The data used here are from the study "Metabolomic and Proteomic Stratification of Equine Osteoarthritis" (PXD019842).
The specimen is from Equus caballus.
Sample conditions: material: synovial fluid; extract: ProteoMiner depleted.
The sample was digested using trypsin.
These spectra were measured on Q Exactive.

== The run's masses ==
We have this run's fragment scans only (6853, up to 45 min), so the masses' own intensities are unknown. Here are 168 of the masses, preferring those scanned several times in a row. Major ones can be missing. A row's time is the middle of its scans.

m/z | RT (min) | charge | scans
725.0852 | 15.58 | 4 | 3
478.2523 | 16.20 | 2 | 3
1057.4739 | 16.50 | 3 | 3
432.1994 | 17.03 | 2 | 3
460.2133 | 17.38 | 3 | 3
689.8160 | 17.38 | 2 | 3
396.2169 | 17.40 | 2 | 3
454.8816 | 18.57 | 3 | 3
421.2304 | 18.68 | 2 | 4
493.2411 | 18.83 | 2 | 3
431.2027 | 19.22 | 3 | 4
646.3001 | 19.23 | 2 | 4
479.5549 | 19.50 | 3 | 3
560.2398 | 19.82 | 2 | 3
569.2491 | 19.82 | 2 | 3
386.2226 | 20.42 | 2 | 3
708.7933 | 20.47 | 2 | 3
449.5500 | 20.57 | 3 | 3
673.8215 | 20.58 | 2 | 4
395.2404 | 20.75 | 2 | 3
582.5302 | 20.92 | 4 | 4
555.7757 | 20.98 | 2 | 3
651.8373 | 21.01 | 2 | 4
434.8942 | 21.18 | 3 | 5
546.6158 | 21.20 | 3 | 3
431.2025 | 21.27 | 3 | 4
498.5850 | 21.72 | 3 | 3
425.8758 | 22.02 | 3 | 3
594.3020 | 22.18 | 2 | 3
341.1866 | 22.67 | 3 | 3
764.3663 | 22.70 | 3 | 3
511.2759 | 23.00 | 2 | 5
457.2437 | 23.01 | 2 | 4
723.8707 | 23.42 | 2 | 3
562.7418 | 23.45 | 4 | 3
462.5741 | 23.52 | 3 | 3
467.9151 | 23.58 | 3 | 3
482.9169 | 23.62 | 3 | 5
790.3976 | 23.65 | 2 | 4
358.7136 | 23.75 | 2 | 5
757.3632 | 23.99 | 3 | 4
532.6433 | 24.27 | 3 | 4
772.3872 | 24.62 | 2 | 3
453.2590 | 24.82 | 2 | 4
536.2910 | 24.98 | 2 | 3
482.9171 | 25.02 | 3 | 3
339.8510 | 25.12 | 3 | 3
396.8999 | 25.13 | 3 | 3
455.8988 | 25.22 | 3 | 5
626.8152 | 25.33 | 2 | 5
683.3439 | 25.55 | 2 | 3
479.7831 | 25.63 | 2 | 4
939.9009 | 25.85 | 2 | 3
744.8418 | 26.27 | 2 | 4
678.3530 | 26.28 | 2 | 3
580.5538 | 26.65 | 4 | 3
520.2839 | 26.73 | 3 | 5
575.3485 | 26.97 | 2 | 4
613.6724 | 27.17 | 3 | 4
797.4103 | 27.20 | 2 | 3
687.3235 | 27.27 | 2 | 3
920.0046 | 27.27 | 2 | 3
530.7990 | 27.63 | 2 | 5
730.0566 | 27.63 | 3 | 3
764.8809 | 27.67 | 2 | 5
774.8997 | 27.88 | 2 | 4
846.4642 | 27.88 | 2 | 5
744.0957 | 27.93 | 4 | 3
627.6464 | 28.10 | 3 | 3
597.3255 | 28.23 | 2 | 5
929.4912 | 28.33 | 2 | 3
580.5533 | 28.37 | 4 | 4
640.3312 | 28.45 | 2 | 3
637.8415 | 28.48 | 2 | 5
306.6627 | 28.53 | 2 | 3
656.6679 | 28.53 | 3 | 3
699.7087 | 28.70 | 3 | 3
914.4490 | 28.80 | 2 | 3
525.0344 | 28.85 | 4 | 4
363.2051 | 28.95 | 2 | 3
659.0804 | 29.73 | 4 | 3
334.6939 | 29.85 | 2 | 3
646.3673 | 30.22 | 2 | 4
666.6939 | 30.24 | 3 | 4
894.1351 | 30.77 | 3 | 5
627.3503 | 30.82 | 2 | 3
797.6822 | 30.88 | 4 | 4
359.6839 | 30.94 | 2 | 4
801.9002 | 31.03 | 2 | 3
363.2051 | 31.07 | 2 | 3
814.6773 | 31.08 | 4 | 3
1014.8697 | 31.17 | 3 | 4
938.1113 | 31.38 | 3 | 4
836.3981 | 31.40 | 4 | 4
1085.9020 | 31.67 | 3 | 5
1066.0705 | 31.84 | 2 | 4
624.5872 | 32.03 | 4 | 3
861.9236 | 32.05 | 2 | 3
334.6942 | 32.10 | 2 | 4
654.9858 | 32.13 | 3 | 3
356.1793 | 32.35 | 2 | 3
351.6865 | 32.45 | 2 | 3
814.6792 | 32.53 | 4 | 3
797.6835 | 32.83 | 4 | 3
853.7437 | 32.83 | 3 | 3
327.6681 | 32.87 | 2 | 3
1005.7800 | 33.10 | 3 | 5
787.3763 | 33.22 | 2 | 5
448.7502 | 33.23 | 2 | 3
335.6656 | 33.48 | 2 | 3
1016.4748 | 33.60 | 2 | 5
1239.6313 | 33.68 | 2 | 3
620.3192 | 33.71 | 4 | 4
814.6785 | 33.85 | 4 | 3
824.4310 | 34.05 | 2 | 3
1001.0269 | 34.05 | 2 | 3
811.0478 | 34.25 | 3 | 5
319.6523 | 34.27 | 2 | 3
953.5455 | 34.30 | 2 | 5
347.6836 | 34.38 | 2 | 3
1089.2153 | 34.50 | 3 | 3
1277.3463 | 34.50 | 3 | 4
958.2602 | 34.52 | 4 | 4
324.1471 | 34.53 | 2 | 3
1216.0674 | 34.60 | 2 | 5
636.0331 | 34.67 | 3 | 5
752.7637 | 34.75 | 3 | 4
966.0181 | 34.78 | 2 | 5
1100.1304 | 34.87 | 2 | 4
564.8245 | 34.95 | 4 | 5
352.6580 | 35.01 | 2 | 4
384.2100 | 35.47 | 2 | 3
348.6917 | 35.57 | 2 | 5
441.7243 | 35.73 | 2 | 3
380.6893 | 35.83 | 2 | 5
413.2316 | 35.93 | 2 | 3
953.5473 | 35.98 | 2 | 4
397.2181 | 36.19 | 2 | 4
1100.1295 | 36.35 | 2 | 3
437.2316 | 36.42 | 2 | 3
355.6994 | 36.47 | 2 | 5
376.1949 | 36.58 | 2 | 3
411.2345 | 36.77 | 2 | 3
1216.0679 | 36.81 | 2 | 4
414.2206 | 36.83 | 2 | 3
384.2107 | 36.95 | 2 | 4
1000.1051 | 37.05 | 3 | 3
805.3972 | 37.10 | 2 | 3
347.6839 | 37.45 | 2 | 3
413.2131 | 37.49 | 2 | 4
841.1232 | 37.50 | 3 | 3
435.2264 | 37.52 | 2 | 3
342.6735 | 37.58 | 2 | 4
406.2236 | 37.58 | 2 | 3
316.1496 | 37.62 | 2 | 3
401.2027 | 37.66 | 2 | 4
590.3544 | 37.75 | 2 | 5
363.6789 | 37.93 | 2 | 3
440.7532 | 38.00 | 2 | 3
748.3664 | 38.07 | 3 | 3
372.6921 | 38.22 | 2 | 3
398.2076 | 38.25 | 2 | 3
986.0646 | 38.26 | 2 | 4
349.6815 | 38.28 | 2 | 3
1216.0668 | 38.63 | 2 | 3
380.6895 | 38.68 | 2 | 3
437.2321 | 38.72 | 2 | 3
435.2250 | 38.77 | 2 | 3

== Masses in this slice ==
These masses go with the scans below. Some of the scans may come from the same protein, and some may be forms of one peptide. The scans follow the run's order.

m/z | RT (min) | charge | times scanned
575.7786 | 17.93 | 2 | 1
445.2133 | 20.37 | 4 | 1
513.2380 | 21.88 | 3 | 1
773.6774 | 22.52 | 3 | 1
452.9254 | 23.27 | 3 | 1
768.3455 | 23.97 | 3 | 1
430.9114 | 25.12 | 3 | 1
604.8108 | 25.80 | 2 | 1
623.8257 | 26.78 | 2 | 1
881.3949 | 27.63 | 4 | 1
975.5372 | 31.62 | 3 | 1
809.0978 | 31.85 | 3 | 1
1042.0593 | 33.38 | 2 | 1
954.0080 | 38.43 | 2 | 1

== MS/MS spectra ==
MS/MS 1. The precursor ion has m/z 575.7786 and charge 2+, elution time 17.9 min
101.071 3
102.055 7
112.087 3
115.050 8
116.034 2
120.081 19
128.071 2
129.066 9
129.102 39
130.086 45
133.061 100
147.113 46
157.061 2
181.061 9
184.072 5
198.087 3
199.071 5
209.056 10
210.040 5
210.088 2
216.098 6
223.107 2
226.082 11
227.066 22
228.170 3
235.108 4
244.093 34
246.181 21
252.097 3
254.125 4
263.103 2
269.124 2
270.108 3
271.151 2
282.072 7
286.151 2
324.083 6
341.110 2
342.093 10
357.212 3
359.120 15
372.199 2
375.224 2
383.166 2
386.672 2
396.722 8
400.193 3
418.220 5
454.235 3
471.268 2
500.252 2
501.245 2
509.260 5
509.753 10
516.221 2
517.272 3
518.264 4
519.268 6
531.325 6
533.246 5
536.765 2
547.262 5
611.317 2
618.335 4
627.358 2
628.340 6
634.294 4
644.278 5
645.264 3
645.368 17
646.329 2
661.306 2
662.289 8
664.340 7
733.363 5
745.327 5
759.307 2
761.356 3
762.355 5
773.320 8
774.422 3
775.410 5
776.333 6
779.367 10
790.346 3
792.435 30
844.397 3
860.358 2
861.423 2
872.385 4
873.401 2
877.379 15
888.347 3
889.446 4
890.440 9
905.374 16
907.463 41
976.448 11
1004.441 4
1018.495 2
Candidate: DQDFNREVK, 99%
Protein: Prothrombin (F2, F7BFJ1)
Peak assignments: 147.113 -> y1, 130.086 -> y1-17, 907.463 -> y7, 129.102 -> y1-18, 244.093 -> b2, 792.435 -> y6, 227.066 -> b2-17, 246.181 -> y2, 120.081 -> imm F, 645.368 -> y5, 905.374 -> b7, 877.379 -> a7, 359.120 -> b3, 226.082 -> b2-18, 976.448 -> a8, 509.753 -> y8-17^2, 342.093 -> b3-17, 890.440 -> y7-17, 396.722 -> y6^2, 102.055 -> imm E, 628.340 -> y5-17, 776.333 -> b6, 216.098 -> a2, 531.325 -> y4, 547.262 -> int FNRE, 775.410 -> y6-17, 509.260 -> y8-18^2, 533.246 -> int DFNR, 418.220 -> int FNR, 1004.441 -> b8, 518.264 -> y8^2, 889.446 -> y7-18, 235.108 -> int DF-28, 101.071 -> imm Q, 357.212 -> y3-18, 112.087 -> imm R-17, 774.422 -> y6-18, 454.235 -> y7^2, 228.170 -> y2-18, 888.347 -> b7-17, 400.193 -> int NRE, 627.358 -> y5-18, 341.110 -> b3-18, 375.224 -> y3, 759.307 -> b6-17, 271.151 -> int NR, 1018.495 -> y8-17, 263.103 -> int DF, 286.151 -> int RE

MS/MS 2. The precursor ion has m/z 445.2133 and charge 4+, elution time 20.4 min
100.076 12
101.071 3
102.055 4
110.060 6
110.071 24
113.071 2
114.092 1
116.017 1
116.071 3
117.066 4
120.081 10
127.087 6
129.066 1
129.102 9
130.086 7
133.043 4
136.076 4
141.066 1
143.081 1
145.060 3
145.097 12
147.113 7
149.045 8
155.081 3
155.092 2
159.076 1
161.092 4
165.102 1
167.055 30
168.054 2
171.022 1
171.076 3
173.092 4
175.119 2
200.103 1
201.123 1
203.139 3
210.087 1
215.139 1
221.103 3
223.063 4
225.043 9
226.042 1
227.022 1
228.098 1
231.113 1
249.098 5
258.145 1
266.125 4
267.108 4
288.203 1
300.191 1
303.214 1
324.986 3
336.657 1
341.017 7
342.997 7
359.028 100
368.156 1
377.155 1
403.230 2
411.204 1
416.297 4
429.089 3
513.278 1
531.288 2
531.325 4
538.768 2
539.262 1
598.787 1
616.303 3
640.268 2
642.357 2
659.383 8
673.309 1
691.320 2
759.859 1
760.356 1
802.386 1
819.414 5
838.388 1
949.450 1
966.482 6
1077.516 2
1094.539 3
Candidate: ATSGTEHQFC[+57.0215]GGRLEK, 99%
Protein: Procollagen C-endopeptidase enhancer (PCOLCE, F6WZ69)
Peak assignments: 110.071 -> imm H, 145.097 -> a2, 120.081 -> imm F, 129.102 -> y1-18, 659.383 -> y6, 130.086 -> y1-17, 147.113 -> y1, 966.482 -> y8, 819.414 -> y7, 133.043 -> imm C(cam), 173.092 -> b2, 102.055 -> imm E, 1094.539 -> y9, 616.303 -> y10^2, 101.071 -> imm Q, 155.081 -> b2-18, 538.768 -> y9-18^2, 1077.516 -> y9-17, 642.357 -> y6-17, 411.204 -> y10^3, 539.262 -> y9-17^2, 760.356 -> y13^2+i, 759.859 -> y13^2, 802.386 -> y7-17, 258.145 -> y2-18, 949.450 -> y8-17, 368.156 -> int TEH

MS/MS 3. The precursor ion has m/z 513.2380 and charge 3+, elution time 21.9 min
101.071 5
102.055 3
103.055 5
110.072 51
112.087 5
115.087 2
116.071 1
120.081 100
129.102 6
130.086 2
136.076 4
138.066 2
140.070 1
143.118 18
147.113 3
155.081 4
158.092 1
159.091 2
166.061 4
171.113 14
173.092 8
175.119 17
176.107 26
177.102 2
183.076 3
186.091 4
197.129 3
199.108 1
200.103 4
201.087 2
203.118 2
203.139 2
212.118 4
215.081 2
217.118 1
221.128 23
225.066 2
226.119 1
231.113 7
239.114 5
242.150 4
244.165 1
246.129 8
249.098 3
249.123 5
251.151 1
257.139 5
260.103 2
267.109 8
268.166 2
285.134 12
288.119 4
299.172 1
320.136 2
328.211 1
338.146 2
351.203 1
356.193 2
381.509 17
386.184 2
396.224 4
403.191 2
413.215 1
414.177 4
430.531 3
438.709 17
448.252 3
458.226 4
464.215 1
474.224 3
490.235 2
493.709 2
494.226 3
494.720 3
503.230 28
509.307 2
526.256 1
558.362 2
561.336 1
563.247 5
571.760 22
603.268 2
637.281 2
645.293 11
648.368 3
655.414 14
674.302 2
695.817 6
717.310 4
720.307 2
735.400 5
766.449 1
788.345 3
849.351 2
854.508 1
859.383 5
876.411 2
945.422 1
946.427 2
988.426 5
Candidate: FTFHEAANEC[+57.0215]RR, 99%
Protein: Aggrecan core protein (ACAN, F7C3C6)
Peak assignments: 120.081 -> imm F, 110.072 -> imm H, 503.230 -> y8^2, 221.128 -> a2, 571.760 -> y9^2, 175.119 -> y1, 438.709 -> y7^2, 381.509 -> y9^3, 285.134 -> int FH, 645.293 -> y10^2, 267.109 -> int HE, 173.092 -> int EA-28, 246.129 -> y3^2, 231.113 -> b2-18, 695.817 -> y11^2, 239.114 -> int HE-28, 257.139 -> int FH-28, 112.087 -> imm R-17, 249.123 -> b2, 563.247 -> y9-17^2, 859.383 -> y7-17, 988.426 -> y8-17, 414.177 -> int FHE, 717.310 -> y5-17, 494.226 -> y8-18^2, 102.055 -> imm E, 788.345 -> y6-17, 249.098 -> int HE-18, 430.531 -> y10^3, 494.720 -> y8-17^2, 474.224 -> y3-17, 183.076 -> int EA-18, 603.268 -> y4-17, 386.184 -> int TFH, 338.146 -> int HEA, 320.136 -> int HEA-18, 876.411 -> y7, 201.087 -> int EA, 403.191 -> y6^2, 158.092 -> y1-17, 464.215 -> y11^3

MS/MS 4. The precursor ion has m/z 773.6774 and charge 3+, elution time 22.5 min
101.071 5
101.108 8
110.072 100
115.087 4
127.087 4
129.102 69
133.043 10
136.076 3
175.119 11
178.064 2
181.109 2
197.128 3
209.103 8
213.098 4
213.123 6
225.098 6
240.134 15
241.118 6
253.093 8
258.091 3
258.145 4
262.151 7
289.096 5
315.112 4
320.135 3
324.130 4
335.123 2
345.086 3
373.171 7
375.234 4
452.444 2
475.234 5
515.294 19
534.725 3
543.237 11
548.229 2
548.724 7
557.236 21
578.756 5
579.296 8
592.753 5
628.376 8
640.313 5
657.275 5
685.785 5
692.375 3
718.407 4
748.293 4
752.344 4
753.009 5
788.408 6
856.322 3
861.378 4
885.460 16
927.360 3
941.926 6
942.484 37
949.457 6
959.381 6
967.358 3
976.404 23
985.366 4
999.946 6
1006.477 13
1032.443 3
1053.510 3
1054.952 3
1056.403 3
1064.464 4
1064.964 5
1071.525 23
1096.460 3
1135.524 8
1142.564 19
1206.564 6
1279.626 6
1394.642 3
Candidate: KEDSC[+57.0215]QLDHAEGPC[+57.0215]LGM[+15.9949]ISR, 99%
Protein: Protein AMBP (AMBP, A0A5F5PEG5)
Peak assignments: 110.072 -> imm H, 942.484 -> y9-64, 1071.525 -> y10-64, 976.404 -> b8, 557.236 -> b9^2, 515.294 -> y5-64, 1142.564 -> y11-64, 885.460 -> y8-64, 240.134 -> b2-18, 1006.477 -> y9, 175.119 -> y1, 133.043 -> imm C(cam), 253.093 -> int DH, 209.103 -> int HA, 628.376 -> y6-64, 579.296 -> y5, 101.108 -> a1, 1135.524 -> y10, 262.151 -> y2, 548.724 -> b9-17^2, 373.171 -> b3, 959.381 -> b8-17, 1206.564 -> y11, 225.098 -> int DH-28, 949.457 -> y8, 788.408 -> y7-64, 1279.626 -> y12-64, 241.118 -> b2-17, 657.275 -> b11^2, 592.753 -> b10^2, 685.785 -> b12^2, 101.071 -> imm Q, 289.096 -> int C[+57.0215]Q, 475.234 -> y8^2, 258.145 -> b2, 752.344 -> p-64^3, 315.112 -> int GPC[+57.0215], 375.234 -> y3, 861.378 -> b7, 748.293 -> b6, 324.130 -> int DHA, 692.375 -> y6, 258.091 -> int PC[+57.0215], 1394.642 -> y13-64, 548.229 -> b9-18^2, 181.109 -> int HA-28

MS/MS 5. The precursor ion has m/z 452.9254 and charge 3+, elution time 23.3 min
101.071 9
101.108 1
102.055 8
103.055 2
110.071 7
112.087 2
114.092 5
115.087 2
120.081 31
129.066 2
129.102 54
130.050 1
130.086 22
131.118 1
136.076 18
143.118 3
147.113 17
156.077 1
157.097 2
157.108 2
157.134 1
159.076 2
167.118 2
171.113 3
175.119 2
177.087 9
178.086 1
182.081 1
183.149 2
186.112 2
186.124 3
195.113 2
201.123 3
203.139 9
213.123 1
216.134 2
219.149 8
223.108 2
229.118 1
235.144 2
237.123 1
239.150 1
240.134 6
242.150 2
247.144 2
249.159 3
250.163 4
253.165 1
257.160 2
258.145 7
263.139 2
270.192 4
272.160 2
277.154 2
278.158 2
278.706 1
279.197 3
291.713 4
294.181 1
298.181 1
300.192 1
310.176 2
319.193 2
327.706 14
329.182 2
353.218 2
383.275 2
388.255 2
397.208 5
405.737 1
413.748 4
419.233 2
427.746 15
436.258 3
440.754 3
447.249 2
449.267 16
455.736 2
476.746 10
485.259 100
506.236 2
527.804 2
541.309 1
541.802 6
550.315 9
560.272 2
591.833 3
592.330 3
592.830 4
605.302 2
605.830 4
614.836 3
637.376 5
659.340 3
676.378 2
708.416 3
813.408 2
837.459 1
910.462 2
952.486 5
Candidate: RLLRDAEDLQK, 99%
Protein: Apolipoprotein E (APOE, F6VBP9)
Peak assignments: 485.259 -> b8^2, 129.102 -> y1-18, 130.086 -> y1-17, 147.113 -> y1, 427.746 -> b7^2, 327.706 -> b5^2, 476.746 -> b8-17^2, 101.071 -> imm Q, 102.055 -> imm E, 258.145 -> y2-17, 541.802 -> b9^2, 637.376 -> b5-17, 952.486 -> b8-17, 270.192 -> b2, 605.830 -> b10^2, 592.830 -> y10-18^2+2i, 201.123 -> int DL-28, 592.330 -> y10-18^2+i, 591.833 -> y10-18^2, 708.416 -> b6-17, 257.160 -> y2-18, 383.275 -> b3, 447.249 -> p-17^3, 112.087 -> imm R-17, 319.193 -> b5-17^2, 419.233 -> b7-17^2, 388.255 -> y3, 242.150 -> int LQ, 837.459 -> b7-17, 253.165 -> b2-17, 229.118 -> int DL, 101.108 -> imm K

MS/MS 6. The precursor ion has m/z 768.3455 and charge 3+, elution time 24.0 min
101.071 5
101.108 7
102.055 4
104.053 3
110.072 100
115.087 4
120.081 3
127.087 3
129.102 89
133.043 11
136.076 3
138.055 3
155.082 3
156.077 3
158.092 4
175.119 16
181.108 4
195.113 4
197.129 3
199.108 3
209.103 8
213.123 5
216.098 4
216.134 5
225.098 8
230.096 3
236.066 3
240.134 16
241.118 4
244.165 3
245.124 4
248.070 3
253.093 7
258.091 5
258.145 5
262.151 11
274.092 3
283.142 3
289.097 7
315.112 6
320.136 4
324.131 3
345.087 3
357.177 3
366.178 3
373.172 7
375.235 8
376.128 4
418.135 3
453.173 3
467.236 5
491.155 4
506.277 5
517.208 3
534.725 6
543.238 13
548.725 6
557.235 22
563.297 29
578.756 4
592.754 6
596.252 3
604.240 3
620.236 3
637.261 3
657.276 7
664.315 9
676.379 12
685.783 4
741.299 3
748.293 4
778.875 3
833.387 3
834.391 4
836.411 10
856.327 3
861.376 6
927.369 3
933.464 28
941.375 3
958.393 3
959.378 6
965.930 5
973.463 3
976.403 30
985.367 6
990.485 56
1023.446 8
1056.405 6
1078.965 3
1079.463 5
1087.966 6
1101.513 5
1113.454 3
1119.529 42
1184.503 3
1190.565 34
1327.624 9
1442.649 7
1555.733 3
Compared with scan 4, this peptide measures about 16.00 Da lighter. Recurring here: that scan's b8, b9^2, b10^2, b11^2, b12^2, y1, y2 and y3. Moved by the same mass, divided by the ion's charge: scan 4's y5 to 563.297, y6 to 676.379, y8 to 933.464, y8^2 to 467.236, y9 to 990.485.
Candidate: KEDSC[+57.0215]QLDHAEGPC[+57.0215]LGMISR, 99%
Protein: Protein AMBP (AMBP, A0A5F5PEG5)
Peak assignments: 110.072 -> imm H, 990.485 -> y9, 1119.529 -> y10, 1190.565 -> y11, 976.403 -> b8, 563.297 -> y5, 933.464 -> y8, 557.235 -> b9^2, 175.119 -> y1, 240.134 -> b2-18, 676.379 -> y6, 262.151 -> y2, 133.043 -> imm C(cam), 836.411 -> y7, 1327.624 -> y12, 664.315 -> y12^2, 209.103 -> int HA, 225.098 -> int DH-28, 1023.446 -> y18^2, 375.235 -> y3, 1442.649 -> y13, 101.108 -> a1, 253.093 -> int DH, 657.276 -> b11^2, 373.172 -> b3, 289.097 -> int C[+57.0215]Q, 1087.966 -> y19^2, 959.378 -> b8-17, 315.112 -> int GPC[+57.0215], 861.376 -> b7, 592.754 -> b10^2, 548.725 -> b9-17^2, 965.930 -> y17^2, 258.145 -> b2, 258.091 -> int PC[+57.0215], 506.277 -> y4, 101.071 -> imm Q, 1101.513 -> y10-18, 467.236 -> y8^2, 1079.463 -> y19-17^2, 158.092 -> y1-17, 491.155 -> int DSC[+57.0215]Q, 748.293 -> b6, 241.118 -> b2-17, 376.128 -> int SC[+57.0215]Q, 245.124 -> y2-17, 181.108 -> int HA-28, 685.783 -> b12^2, 102.055 -> imm E, 155.082 -> int GP, 973.463 -> y9-17, 958.393 -> b8-18, 127.087 -> int GP-28, 230.096 -> int PC[+57.0215]-28, 248.070 -> int SC[+57.0215], 1113.454 -> b9, 833.387 -> a7, 366.178 -> int LDH, 1078.965 -> y19-18^2, 453.173 -> int DHAE, 1555.733 -> y14, 324.131 -> int DHA, 620.236 -> b5, 517.208 -> int C[+57.0215]QLD, 104.053 -> imm M, 1184.503 -> b10, 357.177 -> int QLD

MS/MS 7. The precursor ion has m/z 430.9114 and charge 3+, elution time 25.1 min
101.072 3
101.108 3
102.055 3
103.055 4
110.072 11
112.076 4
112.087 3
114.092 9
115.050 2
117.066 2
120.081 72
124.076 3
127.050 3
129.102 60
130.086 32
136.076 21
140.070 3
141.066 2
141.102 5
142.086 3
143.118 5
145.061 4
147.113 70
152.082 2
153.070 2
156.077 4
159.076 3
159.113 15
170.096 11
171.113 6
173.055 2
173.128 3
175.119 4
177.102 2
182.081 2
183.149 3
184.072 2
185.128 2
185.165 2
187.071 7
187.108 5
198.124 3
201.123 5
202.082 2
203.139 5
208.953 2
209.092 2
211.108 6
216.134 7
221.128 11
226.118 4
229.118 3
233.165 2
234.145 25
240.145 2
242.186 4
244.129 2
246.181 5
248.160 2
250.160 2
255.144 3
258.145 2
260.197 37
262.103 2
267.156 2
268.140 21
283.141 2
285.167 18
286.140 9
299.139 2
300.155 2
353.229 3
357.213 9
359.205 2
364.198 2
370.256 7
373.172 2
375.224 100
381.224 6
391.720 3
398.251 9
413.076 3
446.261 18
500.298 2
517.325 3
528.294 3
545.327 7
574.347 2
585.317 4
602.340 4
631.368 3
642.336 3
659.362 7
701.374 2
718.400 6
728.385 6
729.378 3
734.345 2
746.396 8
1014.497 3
Candidate: QRIFGGSVADIK, 99%
Protein: Complement C1s subcomponent (C1S, A0A9L0SXE9)
Peak assignments: 375.224 -> y3, 120.081 -> imm F, 147.113 -> y1, 129.102 -> y1-18, 260.197 -> y2, 130.086 -> y1-17, 268.140 -> b2-17, 285.167 -> b2, 446.261 -> y4, 159.113 -> int SV-28, 286.140 -> int VAD, 398.251 -> b3, 357.213 -> y3-18, 746.396 -> b7, 187.071 -> int AD, 659.362 -> b6, 370.256 -> a3, 718.400 -> a7, 728.385 -> b7-18, 381.224 -> b3-17, 171.113 -> int VA, 143.118 -> int VA-28, 187.108 -> int SV, 201.123 -> int DI-28, 242.186 -> y2-18, 226.118 -> int GSV-18, 145.061 -> int GS, 585.317 -> b5-17, 602.340 -> b5, 229.118 -> int DI, 101.108 -> imm K, 528.294 -> b4-17, 631.368 -> a6, 642.336 -> b6-17, 1014.497 -> b10-17, 101.072 -> a1, 112.087 -> imm R-17, 127.050 -> int GS-18, 159.076 -> int AD-28, 300.155 -> int ADI, 115.050 -> int GG, 244.129 -> int GSV, 258.145 -> int SVA, 373.172 -> int SVAD, 267.156 -> b2-18, 202.082 -> int GGS, 574.347 -> a5, 184.072 -> int GGS-18, 117.066 -> int GS-28

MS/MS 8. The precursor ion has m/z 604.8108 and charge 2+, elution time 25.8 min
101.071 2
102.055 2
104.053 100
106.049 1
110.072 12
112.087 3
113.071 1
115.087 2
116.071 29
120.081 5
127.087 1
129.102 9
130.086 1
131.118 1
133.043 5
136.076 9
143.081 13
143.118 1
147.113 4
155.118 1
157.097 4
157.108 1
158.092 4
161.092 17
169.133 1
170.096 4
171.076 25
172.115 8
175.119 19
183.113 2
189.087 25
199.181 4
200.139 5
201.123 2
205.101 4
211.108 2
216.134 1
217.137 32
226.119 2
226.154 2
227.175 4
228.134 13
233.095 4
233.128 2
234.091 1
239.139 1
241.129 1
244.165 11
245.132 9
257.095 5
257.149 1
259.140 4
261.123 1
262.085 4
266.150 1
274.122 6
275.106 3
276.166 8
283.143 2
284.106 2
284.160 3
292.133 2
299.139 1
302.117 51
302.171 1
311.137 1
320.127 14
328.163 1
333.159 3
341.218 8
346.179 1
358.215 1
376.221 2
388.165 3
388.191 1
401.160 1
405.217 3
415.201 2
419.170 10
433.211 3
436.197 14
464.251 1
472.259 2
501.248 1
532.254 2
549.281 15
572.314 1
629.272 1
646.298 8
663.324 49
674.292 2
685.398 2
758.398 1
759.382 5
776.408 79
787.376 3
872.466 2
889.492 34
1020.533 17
Candidate: STMILNLC[+57.0215]TR, 99%
Protein: Complement C3 (C3, A0A9L0RG95)
Peak assignments: 104.053 -> imm M, 776.408 -> y6, 302.117 -> b3-18, 663.324 -> y5, 889.492 -> y7, 217.137 -> int MI-28, 189.087 -> b2, 171.076 -> b2-18, 175.119 -> y1, 1020.533 -> y8, 161.092 -> a2, 549.281 -> y4, 320.127 -> b3, 436.197 -> y3, 228.134 -> int LN, 419.170 -> y3-17, 245.132 -> int MI, 341.218 -> int ILN, 276.166 -> y2, 646.298 -> y5-17, 274.122 -> int LC[+57.0215], 133.043 -> imm C(cam), 200.139 -> int LN-28, 759.382 -> y6-17, 233.095 -> int TM, 158.092 -> y1-17, 259.140 -> y2-17, 199.181 -> int IL-28, 205.101 -> int TM-28, 227.175 -> int IL, 262.085 -> int C[+57.0215]T, 405.217 -> a4, 433.211 -> b4, 112.087 -> imm R-17, 388.165 -> int NLC[+57.0215], 532.254 -> y4-17, 872.466 -> y7-17, 292.133 -> a3, 415.201 -> b4-18, 472.259 -> int MILN, 758.398 -> y6-18, 358.215 -> int MIL, 157.108 -> y1-18, 501.248 -> int LNLC[+57.0215], 346.179 -> int TMI, 234.091 -> int C[+57.0215]T-28

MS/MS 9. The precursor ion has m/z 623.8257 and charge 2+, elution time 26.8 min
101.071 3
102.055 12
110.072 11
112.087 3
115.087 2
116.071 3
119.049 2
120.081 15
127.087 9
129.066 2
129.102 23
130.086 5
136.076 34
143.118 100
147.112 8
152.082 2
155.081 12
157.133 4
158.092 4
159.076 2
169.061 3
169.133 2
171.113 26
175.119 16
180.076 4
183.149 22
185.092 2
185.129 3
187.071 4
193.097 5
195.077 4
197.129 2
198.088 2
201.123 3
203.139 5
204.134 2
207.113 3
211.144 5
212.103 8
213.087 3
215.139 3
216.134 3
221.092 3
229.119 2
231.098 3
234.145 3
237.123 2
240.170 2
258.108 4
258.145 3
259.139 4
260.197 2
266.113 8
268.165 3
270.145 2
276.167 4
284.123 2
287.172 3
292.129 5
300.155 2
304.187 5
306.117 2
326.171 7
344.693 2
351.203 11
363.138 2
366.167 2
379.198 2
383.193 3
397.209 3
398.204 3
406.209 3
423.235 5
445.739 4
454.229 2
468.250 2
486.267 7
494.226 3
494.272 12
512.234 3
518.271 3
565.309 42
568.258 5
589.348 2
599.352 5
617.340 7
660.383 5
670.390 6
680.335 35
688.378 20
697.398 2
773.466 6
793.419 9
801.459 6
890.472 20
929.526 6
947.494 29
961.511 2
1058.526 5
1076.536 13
Candidate: GIEGPIDAAFTR, 99%
Protein: Vitronectin (VTN, F6V881)
Peak assignments: 143.118 -> a2, 565.309 -> y5, 680.335 -> y6, 947.494 -> y9, 171.113 -> b2, 183.149 -> int PI-28, 890.472 -> y8, 175.119 -> y1, 120.081 -> imm F, 1076.536 -> y10, 155.081 -> int GP, 494.272 -> y4, 102.055 -> imm E, 127.087 -> int GP-28, 793.419 -> y7, 266.113 -> int EGP-18, 326.171 -> int PID, 423.235 -> y3, 1058.526 -> y10-18, 211.144 -> int PI, 259.139 -> y2-17, 258.108 -> int DAA, 276.167 -> y2, 187.071 -> int EG, 158.092 -> y1-17, 445.739 -> y8^2, 397.209 -> y7^2, 169.061 -> int EG-18, 406.209 -> y3-17, 268.165 -> int GPI, 383.193 -> int GPID, 201.123 -> int ID-28, 112.087 -> imm R-17, 284.123 -> int EGP, 454.229 -> b5, 229.119 -> int ID, 159.076 -> int EG-28, 300.155 -> b3

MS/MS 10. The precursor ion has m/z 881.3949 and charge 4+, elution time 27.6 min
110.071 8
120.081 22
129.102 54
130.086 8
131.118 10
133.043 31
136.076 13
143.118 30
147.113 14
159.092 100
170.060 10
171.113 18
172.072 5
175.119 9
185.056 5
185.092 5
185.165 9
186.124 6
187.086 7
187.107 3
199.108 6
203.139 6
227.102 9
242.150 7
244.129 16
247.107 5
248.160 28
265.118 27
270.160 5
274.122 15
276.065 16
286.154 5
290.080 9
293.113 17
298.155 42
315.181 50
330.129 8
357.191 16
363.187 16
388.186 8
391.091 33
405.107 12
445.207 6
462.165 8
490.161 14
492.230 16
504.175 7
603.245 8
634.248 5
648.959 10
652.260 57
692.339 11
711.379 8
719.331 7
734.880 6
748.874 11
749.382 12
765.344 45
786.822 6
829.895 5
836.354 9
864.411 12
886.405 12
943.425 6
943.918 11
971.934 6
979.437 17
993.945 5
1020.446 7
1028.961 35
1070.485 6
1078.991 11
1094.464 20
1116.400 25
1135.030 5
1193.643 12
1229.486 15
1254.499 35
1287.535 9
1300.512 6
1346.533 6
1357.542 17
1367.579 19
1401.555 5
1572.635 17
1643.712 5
Candidate: AVWKPEPC[+57.0215]RVC[+57.0215]IC[+57.0215]DNGNVLC[+57.0215]DDVIC[+57.0215]EDTK, 99%
Protein: Collagen type I alpha 1 chain (COL1A1, A0A9L0RB71)
Peak assignments: 159.092 -> imm W, 652.260 -> y5, 129.102 -> y1-18, 315.181 -> int WK, 765.344 -> y6, 1028.961 -> b17^2, 1254.499 -> y10, 391.091 -> int C[+57.0215]DD, 133.043 -> imm C(cam), 143.118 -> a2, 248.160 -> y2, 1094.464 -> y9, 1367.579 -> y11, 171.113 -> b2, 979.437 -> y8, 363.187 -> y3, 492.230 -> y4, 276.065 -> int C[+57.0215]D, 357.191 -> b3, 274.122 -> int C[+57.0215]I, 147.113 -> y1, 490.161 -> int C[+57.0215]DDV, 405.107 -> int C[+57.0215]ED, 886.405 -> b14^2, 749.382 -> b12^2+i, 864.411 -> y7, 692.339 -> b11^2, 748.874 -> b12^2, 290.080 -> int C[+57.0215]E, 227.102 -> int PE, 330.129 -> int DDV, 711.379 -> b6, 130.086 -> y1-17, 1020.446 -> b17-17^2, 719.331 -> b18^3, 504.175 -> int LC[+57.0215]DD, 943.425 -> b15^2, 971.934 -> b16^2, 199.108 -> int PE-28, 286.154 -> int VW, 634.248 -> y5-18, 172.072 -> int NG, 1135.030 -> b19^2

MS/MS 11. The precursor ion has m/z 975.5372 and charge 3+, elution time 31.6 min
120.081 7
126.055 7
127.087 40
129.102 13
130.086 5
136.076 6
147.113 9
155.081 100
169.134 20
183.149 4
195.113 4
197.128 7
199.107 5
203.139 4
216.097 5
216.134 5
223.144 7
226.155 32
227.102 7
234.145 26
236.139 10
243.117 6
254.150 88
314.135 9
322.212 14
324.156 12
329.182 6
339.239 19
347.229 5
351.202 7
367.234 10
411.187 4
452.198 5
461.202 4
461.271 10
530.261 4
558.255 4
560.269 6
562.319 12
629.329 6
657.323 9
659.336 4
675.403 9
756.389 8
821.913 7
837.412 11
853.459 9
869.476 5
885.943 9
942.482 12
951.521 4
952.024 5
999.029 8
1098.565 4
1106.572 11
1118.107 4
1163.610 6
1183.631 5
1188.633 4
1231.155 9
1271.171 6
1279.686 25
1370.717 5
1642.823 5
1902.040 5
Candidate: GPVLPPESFVVLYRPNQDQILTNISK, 99%
Protein: Procollagen C-endopeptidase enhancer (PCOLCE, F6WZ69)
Peak assignments: 155.081 -> b2, 254.150 -> b3, 127.087 -> a2, 226.155 -> a3, 234.145 -> y2, 1279.686 -> y22^2, 169.134 -> int PV-28, 339.239 -> a4, 129.102 -> y1-18, 562.319 -> y5, 324.156 -> int PPE, 367.234 -> b4, 236.139 -> b3-18, 461.271 -> y4, 1231.155 -> y21^2, 147.113 -> y1, 675.403 -> y6, 314.135 -> int PES, 657.323 -> int PPESFV, 197.128 -> int PV, 120.081 -> imm F, 227.102 -> int PE, 560.269 -> int PESFV, 329.182 -> int LTN, 136.076 -> imm Y, 1271.171 -> y22-17^2, 216.097 -> int TN, 952.024 -> y16^2+i, 216.134 -> y2-18, 347.229 -> y3, 1370.717 -> y12, 130.086 -> y1-17, 199.107 -> int PE-28, 1902.040 -> y16, 659.336 -> int PESFVV, 195.113 -> int PP, 411.187 -> int PPES, 1118.107 -> y19^2, 951.521 -> y16^2, 558.255 -> int PPESF, 461.202 -> int PESF

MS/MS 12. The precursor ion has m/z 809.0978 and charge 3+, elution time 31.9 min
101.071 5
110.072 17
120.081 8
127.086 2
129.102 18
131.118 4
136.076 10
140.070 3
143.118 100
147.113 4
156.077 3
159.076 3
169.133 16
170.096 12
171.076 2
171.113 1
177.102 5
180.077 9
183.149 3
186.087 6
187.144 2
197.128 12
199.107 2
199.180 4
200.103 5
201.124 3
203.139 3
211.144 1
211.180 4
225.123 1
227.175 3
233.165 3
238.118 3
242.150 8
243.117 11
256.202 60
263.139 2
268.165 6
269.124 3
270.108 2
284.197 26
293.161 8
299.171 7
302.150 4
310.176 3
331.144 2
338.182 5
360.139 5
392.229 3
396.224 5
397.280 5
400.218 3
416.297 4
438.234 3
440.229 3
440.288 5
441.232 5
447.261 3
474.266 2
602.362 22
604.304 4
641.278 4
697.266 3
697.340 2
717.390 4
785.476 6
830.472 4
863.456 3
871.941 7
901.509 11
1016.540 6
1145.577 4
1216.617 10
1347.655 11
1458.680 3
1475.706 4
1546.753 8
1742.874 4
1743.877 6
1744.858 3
Candidate: [+57.0215]-ILLQGTPVAQMAEDAIDGERLK, 90%
Protein: Complement C3 (C3, A0A9L0RG95)
Peak assignments: 143.118 -> a1, 256.202 -> a2, 284.197 -> b2, 602.362 -> y5, 129.102 -> y1-18, 169.133 -> int PV-28, 197.128 -> int PV, 901.509 -> y8, 1347.655 -> y12, 1216.617 -> y11, 242.150 -> int LQ, 1546.753 -> y14, 299.171 -> int LQG, 871.941 -> y16^2, 1016.540 -> y9, 268.165 -> int PVA, 1743.877 -> y16+i, 186.087 -> int QG, 101.071 -> imm Q, 396.224 -> int PVAQ, 397.280 -> b3, 200.103 -> int AQ, 1145.577 -> y10, 147.113 -> y1, 1742.874 -> y16, 717.390 -> y6, 830.472 -> y7, 199.180 -> int LL-28, 416.297 -> y3, 1475.706 -> y13, 159.076 -> int GT, 1458.680 -> y13-17, 227.175 -> int LL, 400.218 -> int LQGT, 199.107 -> int TP, 331.144 -> int AQM, 171.113 -> b1

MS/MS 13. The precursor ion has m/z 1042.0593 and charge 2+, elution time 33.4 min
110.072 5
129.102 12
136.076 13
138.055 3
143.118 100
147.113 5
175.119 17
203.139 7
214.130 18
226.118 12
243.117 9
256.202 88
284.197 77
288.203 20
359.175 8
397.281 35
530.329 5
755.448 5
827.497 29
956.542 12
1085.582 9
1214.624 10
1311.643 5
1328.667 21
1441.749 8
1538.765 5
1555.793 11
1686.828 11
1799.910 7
Candidate: [+57.0215]-ILLMNLNEEEPTVLELR, 70%
Protein: Paraoxonase (PON1, A0A9L0T0M3), if the peptide is right
Peak assignments: 143.118 -> a1, 256.202 -> a2, 284.197 -> b2, 397.281 -> b3, 827.497 -> y7, 1328.667 -> y11, 288.203 -> y2, 175.119 -> y1, 956.542 -> y8, 1555.793 -> y13, 1686.828 -> y14, 1214.624 -> y10, 1085.582 -> y9, 1441.749 -> y12, 359.175 -> int LMN, 1799.910 -> y15, 755.448 -> b6, 1538.765 -> y13-17, 530.329 -> y4, 1311.643 -> y11-17

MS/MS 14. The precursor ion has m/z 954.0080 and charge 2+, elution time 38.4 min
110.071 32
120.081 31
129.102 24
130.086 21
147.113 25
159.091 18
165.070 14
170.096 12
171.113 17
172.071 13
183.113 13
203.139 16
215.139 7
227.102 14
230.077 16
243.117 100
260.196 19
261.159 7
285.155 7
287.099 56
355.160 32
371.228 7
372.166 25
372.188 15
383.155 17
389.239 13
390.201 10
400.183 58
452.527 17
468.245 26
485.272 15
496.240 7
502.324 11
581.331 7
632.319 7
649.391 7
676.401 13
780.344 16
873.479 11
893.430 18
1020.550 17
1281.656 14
Candidate: IGNDLLNFFSHFIELK, 99%
Protein: Apolipoprotein A-II (APOA2, P83704)
Peak assignments: 400.183 -> b4, 287.099 -> int GND, 110.071 -> imm H, 120.081 -> imm F, 372.166 -> int FSH, 147.113 -> y1, 129.102 -> y1-18, 130.086 -> y1-17, 260.196 -> y2, 383.155 -> b4-17, 171.113 -> b2, 1020.550 -> y8, 372.188 -> a4, 1281.656 -> y10, 389.239 -> y3, 873.479 -> y7, 502.324 -> y4, 390.201 -> int FIE, 371.228 -> y3-18, 649.391 -> y5, 496.240 -> b5-17, 285.155 -> b3

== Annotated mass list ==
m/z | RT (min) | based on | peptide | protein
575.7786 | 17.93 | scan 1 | DQDFNREVK | Prothrombin (F7BFJ1)
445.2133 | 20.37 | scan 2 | ATSGTEHQFC[+57.0215]GGRLEK | PCOLCE
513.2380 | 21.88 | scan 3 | FTFHEAANEC[+57.0215]RR | ACAN
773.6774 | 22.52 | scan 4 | KEDSC[+57.0215]QLDHAEGPC[+57.0215]LGM[+15.9949]ISR | AMBP
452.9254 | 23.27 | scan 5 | RLLRDAEDLQK | APOE
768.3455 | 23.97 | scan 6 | KEDSC[+57.0215]QLDHAEGPC[+57.0215]LGMISR | AMBP
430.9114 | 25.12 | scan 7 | QRIFGGSVADIK | C1S
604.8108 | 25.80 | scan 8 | STMILNLC[+57.0215]TR | Complement C3 (A0A9L0RG95)
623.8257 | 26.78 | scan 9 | GIEGPIDAAFTR | VTN
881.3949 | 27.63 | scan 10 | AVWKPEPC[+57.0215]RVC[+57.0215]IC[+57.0215]DNGNVLC[+57.0215]DDVIC[+57.0215]EDTK | COL1A1
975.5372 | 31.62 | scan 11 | GPVLPPESFVVLYRPNQDQILTNISK | PCOLCE
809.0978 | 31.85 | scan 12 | [+57.0215]-ILLQGTPVAQMAEDAIDGERLK | Complement C3 (A0A9L0RG95)
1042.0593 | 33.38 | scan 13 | [+57.0215]-ILLMNLNEEEPTVLELR (uncertain) | PON1, if the peptide is right
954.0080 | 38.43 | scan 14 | IGNDLLNFFSHFIELK | APOA2

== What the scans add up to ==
- Scans 2 and 11: 2 peptides of Procollagen C-endopeptidase enhancer (PCOLCE, F6WZ69). These scans cover residues 186-201 and 466-491 of its 495 residues.
- Scans 8 and 12: 2 peptides of Complement C3 (C3, A0A9L0RG95). These scans cover residues 1053-1074 and 1455-1464 of its 1736 residues.